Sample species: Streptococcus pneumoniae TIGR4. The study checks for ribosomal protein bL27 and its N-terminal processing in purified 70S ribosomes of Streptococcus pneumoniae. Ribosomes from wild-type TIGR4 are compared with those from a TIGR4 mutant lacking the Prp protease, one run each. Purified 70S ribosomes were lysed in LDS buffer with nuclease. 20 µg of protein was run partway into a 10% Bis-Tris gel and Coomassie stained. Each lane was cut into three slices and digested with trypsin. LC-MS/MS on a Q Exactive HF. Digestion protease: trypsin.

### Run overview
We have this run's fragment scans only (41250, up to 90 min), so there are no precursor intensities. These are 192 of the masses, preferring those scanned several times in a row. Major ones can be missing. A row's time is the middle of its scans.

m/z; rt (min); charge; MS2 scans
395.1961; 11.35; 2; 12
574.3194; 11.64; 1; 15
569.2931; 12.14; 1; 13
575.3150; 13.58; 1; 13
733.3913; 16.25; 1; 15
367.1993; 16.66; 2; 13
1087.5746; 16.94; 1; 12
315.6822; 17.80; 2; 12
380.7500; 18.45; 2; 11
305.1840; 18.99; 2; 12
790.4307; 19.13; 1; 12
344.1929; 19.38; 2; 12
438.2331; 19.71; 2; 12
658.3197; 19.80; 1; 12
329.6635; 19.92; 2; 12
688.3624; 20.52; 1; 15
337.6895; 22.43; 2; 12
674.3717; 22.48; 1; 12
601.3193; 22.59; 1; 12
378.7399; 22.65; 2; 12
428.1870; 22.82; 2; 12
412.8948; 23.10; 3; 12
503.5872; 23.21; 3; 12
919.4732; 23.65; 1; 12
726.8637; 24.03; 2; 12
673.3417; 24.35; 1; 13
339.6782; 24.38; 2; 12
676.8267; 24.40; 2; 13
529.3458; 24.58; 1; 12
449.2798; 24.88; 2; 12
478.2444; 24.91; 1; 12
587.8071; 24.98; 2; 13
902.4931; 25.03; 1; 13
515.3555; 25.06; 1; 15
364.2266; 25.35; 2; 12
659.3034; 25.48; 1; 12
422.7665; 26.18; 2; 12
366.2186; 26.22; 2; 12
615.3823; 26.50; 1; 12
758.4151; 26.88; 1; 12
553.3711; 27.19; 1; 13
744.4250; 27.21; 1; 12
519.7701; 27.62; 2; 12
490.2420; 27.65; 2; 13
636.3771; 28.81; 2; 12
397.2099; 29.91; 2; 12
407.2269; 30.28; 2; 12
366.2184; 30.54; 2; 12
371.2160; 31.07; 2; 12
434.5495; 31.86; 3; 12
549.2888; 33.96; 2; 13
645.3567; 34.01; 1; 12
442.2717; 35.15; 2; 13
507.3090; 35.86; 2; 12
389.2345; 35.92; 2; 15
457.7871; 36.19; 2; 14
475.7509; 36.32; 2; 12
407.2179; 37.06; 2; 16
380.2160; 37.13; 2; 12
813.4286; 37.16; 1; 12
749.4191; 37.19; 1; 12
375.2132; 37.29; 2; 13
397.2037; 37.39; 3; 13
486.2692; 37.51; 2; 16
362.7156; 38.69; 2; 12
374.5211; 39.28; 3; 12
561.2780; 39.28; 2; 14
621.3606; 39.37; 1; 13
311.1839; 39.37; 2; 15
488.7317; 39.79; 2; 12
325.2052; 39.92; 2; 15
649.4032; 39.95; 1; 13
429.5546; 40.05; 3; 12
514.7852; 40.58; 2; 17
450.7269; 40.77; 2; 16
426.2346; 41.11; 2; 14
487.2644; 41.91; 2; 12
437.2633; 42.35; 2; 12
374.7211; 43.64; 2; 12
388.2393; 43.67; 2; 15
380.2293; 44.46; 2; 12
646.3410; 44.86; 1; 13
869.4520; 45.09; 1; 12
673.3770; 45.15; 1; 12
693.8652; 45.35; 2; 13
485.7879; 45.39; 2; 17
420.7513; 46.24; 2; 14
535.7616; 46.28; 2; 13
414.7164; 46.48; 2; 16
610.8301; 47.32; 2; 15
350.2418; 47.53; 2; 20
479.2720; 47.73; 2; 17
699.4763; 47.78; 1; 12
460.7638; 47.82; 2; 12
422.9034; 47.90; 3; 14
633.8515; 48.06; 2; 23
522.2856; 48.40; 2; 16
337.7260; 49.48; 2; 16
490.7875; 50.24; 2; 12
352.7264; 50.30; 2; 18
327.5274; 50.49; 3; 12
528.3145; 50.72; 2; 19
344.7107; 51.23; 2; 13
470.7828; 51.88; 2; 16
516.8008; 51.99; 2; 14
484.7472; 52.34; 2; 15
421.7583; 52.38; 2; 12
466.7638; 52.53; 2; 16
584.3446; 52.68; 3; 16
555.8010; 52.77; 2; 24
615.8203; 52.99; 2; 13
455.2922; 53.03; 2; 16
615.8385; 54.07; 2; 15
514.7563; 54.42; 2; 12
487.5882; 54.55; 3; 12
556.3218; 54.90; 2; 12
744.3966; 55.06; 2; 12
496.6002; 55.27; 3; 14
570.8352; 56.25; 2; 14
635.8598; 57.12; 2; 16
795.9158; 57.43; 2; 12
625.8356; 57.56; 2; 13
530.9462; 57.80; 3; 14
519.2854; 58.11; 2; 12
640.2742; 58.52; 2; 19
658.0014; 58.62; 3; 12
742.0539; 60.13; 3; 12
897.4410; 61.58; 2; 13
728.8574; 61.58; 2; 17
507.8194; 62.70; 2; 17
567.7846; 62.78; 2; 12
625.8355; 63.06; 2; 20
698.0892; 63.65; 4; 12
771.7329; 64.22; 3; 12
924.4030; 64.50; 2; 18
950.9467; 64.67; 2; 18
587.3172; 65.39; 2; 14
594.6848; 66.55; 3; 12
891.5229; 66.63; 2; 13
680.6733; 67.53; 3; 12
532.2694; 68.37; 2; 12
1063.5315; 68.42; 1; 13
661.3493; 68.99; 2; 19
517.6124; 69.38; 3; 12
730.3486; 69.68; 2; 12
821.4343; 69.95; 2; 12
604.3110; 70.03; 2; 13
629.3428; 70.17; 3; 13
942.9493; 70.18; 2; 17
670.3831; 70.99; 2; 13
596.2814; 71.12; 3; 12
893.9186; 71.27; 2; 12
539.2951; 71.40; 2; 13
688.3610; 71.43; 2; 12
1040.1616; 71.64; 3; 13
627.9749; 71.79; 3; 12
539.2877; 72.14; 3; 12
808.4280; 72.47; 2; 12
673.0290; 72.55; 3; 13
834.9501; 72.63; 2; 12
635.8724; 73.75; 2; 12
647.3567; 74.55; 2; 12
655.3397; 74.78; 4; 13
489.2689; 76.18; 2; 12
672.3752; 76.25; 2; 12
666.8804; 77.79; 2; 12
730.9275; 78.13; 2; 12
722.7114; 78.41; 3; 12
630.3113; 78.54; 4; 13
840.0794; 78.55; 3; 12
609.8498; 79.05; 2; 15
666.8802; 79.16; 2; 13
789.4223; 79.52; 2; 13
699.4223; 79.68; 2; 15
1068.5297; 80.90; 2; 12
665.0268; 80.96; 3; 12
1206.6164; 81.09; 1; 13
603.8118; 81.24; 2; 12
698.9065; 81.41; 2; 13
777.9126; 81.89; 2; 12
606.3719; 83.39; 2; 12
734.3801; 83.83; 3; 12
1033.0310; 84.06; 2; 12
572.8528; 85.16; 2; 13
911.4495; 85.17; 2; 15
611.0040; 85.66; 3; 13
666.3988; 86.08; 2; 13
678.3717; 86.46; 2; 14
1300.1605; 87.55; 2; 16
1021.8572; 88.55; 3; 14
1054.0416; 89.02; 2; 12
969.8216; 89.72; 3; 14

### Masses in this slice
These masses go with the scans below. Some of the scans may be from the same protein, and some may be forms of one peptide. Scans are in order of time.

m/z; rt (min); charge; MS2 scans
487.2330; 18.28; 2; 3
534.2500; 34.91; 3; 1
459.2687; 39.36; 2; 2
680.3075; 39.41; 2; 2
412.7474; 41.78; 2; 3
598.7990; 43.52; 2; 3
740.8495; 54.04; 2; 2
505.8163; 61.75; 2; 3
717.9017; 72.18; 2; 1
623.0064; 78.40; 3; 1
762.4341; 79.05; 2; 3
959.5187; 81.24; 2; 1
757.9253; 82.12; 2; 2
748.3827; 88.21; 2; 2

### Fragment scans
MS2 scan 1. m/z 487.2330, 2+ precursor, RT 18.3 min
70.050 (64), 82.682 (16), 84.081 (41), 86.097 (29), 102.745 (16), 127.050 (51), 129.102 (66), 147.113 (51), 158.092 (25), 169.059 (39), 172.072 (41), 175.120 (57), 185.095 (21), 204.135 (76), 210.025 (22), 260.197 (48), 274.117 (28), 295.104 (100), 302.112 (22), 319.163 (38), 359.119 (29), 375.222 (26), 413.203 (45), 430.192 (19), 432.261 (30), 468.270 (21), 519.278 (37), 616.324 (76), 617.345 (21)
Shortlist:
* EGGNPSLDGK [very high]
Protein: Peptidyl-prolyl cis-trans isomerase (SP_0771, A0A0H2UPH6)
Peak labels: {"imm. K-NH3": 84.081, "imm. L/I": 86.097, "y1-H2O": 129.102, "y1": 147.113, "b2-H2O": 169.059, "y2": 204.135, "y3": 319.163, "int PSLD": 413.203, "y5": 519.278, "y6": 616.324}

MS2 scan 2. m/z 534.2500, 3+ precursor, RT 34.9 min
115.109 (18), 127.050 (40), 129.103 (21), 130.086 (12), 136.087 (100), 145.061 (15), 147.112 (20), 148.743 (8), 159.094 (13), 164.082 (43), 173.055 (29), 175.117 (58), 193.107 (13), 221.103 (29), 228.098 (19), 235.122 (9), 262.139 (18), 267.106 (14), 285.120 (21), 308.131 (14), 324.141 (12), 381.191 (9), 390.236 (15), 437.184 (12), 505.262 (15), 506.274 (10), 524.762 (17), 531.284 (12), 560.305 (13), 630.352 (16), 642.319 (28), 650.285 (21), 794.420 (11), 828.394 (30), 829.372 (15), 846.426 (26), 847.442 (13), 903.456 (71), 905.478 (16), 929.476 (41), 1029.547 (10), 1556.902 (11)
Shortlist:
* GDGTGGQSIWHDKDK [very high]
Protein: Peptidyl-prolyl cis-trans isomerase (SP_0771, A0A0H2UPH6)
Peak labels: {"y1-H2O": 129.103, "y1-NH3": 130.086, "a2": 145.061, "y1": 147.112, "b2": 173.055, "y2": 262.139, "y3": 390.236, "y4": 505.262, "y5": 642.319, "y6": 828.394}

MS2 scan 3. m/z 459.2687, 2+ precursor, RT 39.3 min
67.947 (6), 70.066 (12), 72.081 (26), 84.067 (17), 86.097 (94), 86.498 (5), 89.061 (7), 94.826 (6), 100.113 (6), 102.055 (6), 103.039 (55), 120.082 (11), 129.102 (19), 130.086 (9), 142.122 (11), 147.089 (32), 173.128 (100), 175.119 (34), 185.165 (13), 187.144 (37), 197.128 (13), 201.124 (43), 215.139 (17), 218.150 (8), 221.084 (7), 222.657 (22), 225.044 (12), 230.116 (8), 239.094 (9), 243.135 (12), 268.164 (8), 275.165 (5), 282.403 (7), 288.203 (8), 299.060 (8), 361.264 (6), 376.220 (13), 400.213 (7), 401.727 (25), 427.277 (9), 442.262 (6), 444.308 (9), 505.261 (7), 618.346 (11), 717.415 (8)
Shortlist:
* SLVIETQK [very high]
Protein: DNA translocase FtsK (ftsK, P64166)
Peak labels: {"imm. V": 72.081, "imm. L/I": 86.097, "imm. E": 102.055, "y1-H2O": 129.102, "y1-NH3": 130.086, "a2": 173.128, "b2": 201.124, "y3": 376.220, "y4": 505.261, "y5": 618.346, "y6": 717.415}

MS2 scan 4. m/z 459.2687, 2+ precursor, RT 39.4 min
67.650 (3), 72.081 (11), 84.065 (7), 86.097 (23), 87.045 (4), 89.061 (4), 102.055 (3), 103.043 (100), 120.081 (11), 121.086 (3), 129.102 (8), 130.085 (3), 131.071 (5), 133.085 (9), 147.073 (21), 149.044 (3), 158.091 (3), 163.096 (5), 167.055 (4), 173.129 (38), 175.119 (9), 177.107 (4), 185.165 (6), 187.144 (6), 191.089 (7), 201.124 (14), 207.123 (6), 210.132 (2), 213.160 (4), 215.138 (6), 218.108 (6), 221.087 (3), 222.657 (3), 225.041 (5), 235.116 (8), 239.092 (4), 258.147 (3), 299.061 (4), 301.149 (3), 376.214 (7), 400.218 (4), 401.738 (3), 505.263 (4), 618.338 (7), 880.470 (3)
Same precursor as scan 3 and at about the same time. Shared peaks include scan 3's b2, y3, y4 and y5.
Shortlist:
* SLVIETQK [very high]
Protein: DNA translocase FtsK (ftsK, P64166)
Peak labels: {"imm. V": 72.081, "imm. L/I": 86.097, "imm. E": 102.055, "y1-H2O": 129.102, "y1-NH3": 130.085, "a2": 173.129, "b2": 201.124, "y2-NH3": 258.147, "y3": 376.214, "y4": 505.263, "y5": 618.338}

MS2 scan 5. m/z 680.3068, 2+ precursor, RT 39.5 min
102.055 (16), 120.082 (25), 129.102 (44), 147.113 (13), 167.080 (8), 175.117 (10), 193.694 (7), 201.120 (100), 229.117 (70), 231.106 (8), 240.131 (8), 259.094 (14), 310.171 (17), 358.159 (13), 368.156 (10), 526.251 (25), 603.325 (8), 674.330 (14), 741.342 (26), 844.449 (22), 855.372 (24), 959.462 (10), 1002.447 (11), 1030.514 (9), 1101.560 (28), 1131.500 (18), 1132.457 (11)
Shortlist:
* VEEFNSQSEYK [very high]
Protein: DNA translocase FtsK (ftsK, P64166)
Peak labels: {"imm. E": 102.055, "imm. F": 120.082, "y1-H2O": 129.102, "y1": 147.113, "a2": 201.120, "b2": 229.117, "y2": 310.171, "b3": 358.159, "y4": 526.251, "y6": 741.342, "y7": 855.372, "y8": 1002.447, "y9": 1131.500}

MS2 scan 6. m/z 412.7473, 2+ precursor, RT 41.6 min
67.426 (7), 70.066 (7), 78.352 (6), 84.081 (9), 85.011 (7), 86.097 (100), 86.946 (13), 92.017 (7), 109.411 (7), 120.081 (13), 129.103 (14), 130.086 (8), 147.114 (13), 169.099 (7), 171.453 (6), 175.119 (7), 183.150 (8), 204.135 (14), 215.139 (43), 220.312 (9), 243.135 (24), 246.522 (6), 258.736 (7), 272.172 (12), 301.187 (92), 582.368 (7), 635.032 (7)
Shortlist:
* IEAPIPGK [high]
Protein: DNA translocase FtsK (ftsK, P64166)
Peak labels: {"imm. P": 70.066, "imm. K-NH3": 84.081, "imm. L/I": 86.097, "y1-H2O": 129.103, "y1-NH3": 130.086, "y1": 147.114, "int AP": 169.099, "y2": 204.135, "a2": 215.139, "b2": 243.135, "y3": 301.187, "y6": 582.368}

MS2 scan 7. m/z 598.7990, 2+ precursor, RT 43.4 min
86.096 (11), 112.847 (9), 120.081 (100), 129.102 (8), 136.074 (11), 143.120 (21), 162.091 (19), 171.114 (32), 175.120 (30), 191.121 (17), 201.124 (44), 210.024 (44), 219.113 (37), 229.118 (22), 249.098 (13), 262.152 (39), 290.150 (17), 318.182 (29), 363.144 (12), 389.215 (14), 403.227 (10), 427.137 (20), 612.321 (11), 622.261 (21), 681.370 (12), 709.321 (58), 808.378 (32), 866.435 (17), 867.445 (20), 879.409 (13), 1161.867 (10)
Shortlist:
* VAFAVSSGTDSR [very high]
Protein: DNA translocase FtsK (ftsK, P64166)
Peak labels: {"imm. F": 120.081, "a2": 143.120, "b2": 171.114, "y1": 175.120, "int AF": 219.113, "y2": 262.152, "int AFA": 290.150, "b3": 318.182, "b4": 389.215, "y7": 709.321, "y8": 808.378, "y9": 879.409}

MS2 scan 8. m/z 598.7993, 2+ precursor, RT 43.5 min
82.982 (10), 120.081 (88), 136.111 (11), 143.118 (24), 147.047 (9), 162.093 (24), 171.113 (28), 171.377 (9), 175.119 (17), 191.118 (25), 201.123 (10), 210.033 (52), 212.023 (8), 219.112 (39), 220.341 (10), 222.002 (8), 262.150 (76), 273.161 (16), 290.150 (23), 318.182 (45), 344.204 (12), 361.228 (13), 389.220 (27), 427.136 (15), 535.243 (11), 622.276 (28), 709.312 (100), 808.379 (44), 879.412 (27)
The same precursor as scan 7 and at about the same time. Shared peaks include that scan's b2, b3, b4, y1, y2, y7, y8 and y9.
Shortlist:
* VAFAVSSGTDSR [very high]
Protein: DNA translocase FtsK (ftsK, P64166)
Peak labels: {"imm. F": 120.081, "a2": 143.118, "b2": 171.113, "y1": 175.119, "int AF-CO": 191.118, "int AF": 219.112, "y2": 262.150, "int AFA": 290.150, "b3": 318.182, "b4": 389.220, "y5": 535.243, "y6": 622.276, "y7": 709.312, "y8": 808.379, "y9": 879.412}

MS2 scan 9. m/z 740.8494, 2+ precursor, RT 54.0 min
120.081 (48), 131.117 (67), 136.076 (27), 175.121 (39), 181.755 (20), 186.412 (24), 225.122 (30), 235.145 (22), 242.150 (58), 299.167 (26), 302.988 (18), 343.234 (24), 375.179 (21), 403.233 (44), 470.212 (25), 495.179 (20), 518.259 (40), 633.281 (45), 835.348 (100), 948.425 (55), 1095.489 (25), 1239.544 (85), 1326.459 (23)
Shortlist:
* LQGSFISDDDVER [very high]
Protein: DNA translocase FtsK (ftsK, P64166)
Peak labels: {"imm. F": 120.081, "y1": 175.121, "b2-NH3": 225.122, "b2": 242.150, "b3": 299.167, "y3": 403.233, "y4": 518.259, "y5": 633.281, "y7": 835.348, "y8": 948.425, "y9": 1095.489, "y11": 1239.544}

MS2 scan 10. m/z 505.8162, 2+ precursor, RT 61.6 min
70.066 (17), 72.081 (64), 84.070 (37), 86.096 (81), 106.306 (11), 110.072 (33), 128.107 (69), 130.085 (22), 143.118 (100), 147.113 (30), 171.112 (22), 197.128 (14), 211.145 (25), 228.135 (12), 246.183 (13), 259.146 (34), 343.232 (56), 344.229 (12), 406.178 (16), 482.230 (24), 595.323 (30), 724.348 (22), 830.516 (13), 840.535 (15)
Shortlist:
* AVGLIDVPVK [very high]
Protein: Large ribosomal subunit protein bL9 (rplI, P66320)
Peak labels: {"imm. P": 70.066, "imm. V": 72.081, "imm. L/I": 86.096, "y1-NH3": 130.085, "a2": 143.118, "y1": 147.113, "b2": 171.112, "int VP": 197.128, "b3": 228.135, "y2": 246.183, "y3": 343.232, "y8": 840.535}

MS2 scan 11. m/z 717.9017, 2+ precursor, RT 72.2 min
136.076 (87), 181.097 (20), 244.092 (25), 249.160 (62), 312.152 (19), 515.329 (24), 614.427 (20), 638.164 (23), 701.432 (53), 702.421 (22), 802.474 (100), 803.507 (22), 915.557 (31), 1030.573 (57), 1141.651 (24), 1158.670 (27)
Shortlist:
* IYQDITSVINLR [very high]
Protein: Large ribosomal subunit protein bL9 (rplI, P66320)
Peak labels: {"imm. Y": 136.076, "int QD": 244.092, "a2": 249.160, "y4": 515.329, "y6": 701.432, "y7": 802.474, "y8": 915.557, "y9": 1030.573}

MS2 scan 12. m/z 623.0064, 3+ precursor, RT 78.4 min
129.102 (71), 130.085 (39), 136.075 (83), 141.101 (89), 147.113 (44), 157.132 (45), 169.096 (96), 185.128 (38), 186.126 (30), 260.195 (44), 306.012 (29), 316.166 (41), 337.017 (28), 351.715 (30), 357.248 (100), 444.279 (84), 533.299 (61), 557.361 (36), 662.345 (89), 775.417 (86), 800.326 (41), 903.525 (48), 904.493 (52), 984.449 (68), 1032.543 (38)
Shortlist:
* IAGFDHDLDINVISPLK [high]
Protein: Lysozyme (SP_0987, A0A0H2UPQ2)
Peak labels: {"y1-H2O": 129.102, "y1-NH3": 130.085, "y1": 147.113, "a2": 157.132, "b2": 185.128, "y2": 260.195, "y3": 357.248, "y4": 444.279, "y5": 557.361, "b9": 984.449}

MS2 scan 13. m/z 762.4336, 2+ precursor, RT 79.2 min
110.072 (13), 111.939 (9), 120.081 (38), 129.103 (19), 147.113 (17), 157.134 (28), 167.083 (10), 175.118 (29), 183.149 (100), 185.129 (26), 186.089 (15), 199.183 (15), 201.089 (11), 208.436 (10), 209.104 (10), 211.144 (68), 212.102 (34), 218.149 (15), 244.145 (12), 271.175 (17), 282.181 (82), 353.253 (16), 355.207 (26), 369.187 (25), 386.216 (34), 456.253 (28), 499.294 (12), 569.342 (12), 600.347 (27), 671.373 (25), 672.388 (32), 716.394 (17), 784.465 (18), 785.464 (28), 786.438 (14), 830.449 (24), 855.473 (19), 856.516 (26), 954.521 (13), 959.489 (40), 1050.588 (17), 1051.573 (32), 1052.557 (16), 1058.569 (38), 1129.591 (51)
Shortlist:
* LAPLAVENFLTHAK [very high]
Protein: Peptidyl-prolyl cis-trans isomerase (SP_0771, A0A0H2UPH6)
Peak labels: {"imm. H": 110.072, "imm. F": 120.081, "y1-H2O": 129.103, "y1": 147.113, "a2": 157.134, "int PL-CO": 183.149, "b2": 185.129, "int HA": 209.104, "int PL": 211.144, "y2": 218.149, "b3": 282.181, "y3": 355.207, "y4": 456.253, "y5": 569.342, "y7": 830.449, "y8": 959.489, "b10-H2O": 1050.588, "b10-NH3": 1051.573, "y9": 1058.569, "y10": 1129.591}

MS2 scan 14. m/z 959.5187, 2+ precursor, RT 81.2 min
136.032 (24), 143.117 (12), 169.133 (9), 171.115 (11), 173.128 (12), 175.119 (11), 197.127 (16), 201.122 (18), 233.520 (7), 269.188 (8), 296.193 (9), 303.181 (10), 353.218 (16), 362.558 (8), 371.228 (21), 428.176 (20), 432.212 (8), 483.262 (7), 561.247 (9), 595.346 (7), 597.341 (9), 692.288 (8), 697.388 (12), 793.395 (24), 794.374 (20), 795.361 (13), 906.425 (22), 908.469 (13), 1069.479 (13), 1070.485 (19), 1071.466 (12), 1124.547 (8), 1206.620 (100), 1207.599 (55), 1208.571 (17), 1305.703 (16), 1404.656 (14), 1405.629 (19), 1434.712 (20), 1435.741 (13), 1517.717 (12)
Shortlist:
* SLIGIEVPNSDIATVSFR [high]
Protein: DNA translocase FtsK (ftsK, P64166)
Peak labels: {"a2": 173.128, "y1": 175.119, "b2": 201.122, "b3-H2O": 296.193, "b4-H2O": 353.218, "b4": 371.228, "b6-H2O": 595.346, "y8": 908.469, "y11": 1206.620, "y12": 1305.703, "y13": 1434.712}

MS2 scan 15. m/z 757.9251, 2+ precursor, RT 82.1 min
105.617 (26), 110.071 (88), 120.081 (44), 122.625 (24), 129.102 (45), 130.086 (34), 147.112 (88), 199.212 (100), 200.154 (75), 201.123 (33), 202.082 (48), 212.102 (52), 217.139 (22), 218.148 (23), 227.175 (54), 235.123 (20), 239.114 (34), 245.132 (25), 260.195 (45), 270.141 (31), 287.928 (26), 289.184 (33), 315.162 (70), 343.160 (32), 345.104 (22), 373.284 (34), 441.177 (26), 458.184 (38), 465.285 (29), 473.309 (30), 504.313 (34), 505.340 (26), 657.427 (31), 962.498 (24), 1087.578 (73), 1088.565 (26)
Shortlist:
* ISNLSDDLALALAAK [very high]
Protein: DNA translocase FtsK (ftsK, P64166)
Peak labels: {"y1-H2O": 129.102, "y1-NH3": 130.086, "y1": 147.112, "b2": 201.123, "y2": 218.148, "y3": 289.184, "b3": 315.162, "y5": 473.309, "y7": 657.427, "y11": 1087.578}

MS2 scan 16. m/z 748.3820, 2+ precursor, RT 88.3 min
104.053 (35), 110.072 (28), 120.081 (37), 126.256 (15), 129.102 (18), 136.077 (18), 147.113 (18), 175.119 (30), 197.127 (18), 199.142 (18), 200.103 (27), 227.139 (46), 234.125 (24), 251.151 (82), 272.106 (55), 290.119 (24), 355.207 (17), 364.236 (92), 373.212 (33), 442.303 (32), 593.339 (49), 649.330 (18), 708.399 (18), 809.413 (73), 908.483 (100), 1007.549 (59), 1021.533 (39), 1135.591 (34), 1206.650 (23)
Shortlist:
* GTMAQVVTDLTGFR [very high]
Protein: DNA translocase FtsK (ftsK, P64166)
Peak labels: {"imm. M": 104.053, "imm. F": 120.081, "y1": 175.119, "int VV": 199.142, "int AQ": 200.103, "b3-H2O": 272.106, "b3": 290.119, "y5": 593.339, "y7": 809.413, "y8": 908.483, "y9": 1007.549, "y11": 1206.650}

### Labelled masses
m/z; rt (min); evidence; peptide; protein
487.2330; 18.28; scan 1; EGGNPSLDGK; Peptidyl-prolyl cis-trans isomerase (A0A0H2UPH6)
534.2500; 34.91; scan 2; GDGTGGQSIWHDKDK; Peptidyl-prolyl cis-trans isomerase (A0A0H2UPH6)
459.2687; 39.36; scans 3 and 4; SLVIETQK; ftsK
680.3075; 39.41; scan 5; VEEFNSQSEYK; ftsK
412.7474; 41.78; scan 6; IEAPIPGK; ftsK
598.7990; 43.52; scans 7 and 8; VAFAVSSGTDSR; ftsK
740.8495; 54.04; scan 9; LQGSFISDDDVER; ftsK
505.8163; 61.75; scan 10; AVGLIDVPVK; rplI
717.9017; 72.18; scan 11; IYQDITSVINLR; rplI
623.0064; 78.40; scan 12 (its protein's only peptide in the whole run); IAGFDHDLDINVISPLK; Lysozyme (A0A0H2UPQ2) (rests on one peptide)
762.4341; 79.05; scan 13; LAPLAVENFLTHAK; Peptidyl-prolyl cis-trans isomerase (A0A0H2UPH6)
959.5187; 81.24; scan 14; SLIGIEVPNSDIATVSFR; ftsK
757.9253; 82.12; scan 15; ISNLSDDLALALAAK; ftsK
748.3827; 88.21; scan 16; GTMAQVVTDLTGFR; ftsK

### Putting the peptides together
- Scans 1, 2 and 13: 3 peptides of Peptidyl-prolyl cis-trans isomerase (SP_0771, A0A0H2UPH6). These scans cover residues 93-106, 131-145 and 211-220 of its 267 residues.
- Scans 3, 4, 5, 6, 7, 8, 9, 14, 15 and 16: 8 peptides of DNA translocase FtsK (ftsK, P64166). These scans cover residues 118-131, 366-380, 384-409, 541-551, 618-629, 659-671 and 716-723 of its 767 residues.
- Scans 10 and 11: 2 peptides of Large ribosomal subunit protein bL9 (rplI, P66320). These scans cover residues 125-146 of its 150 residues.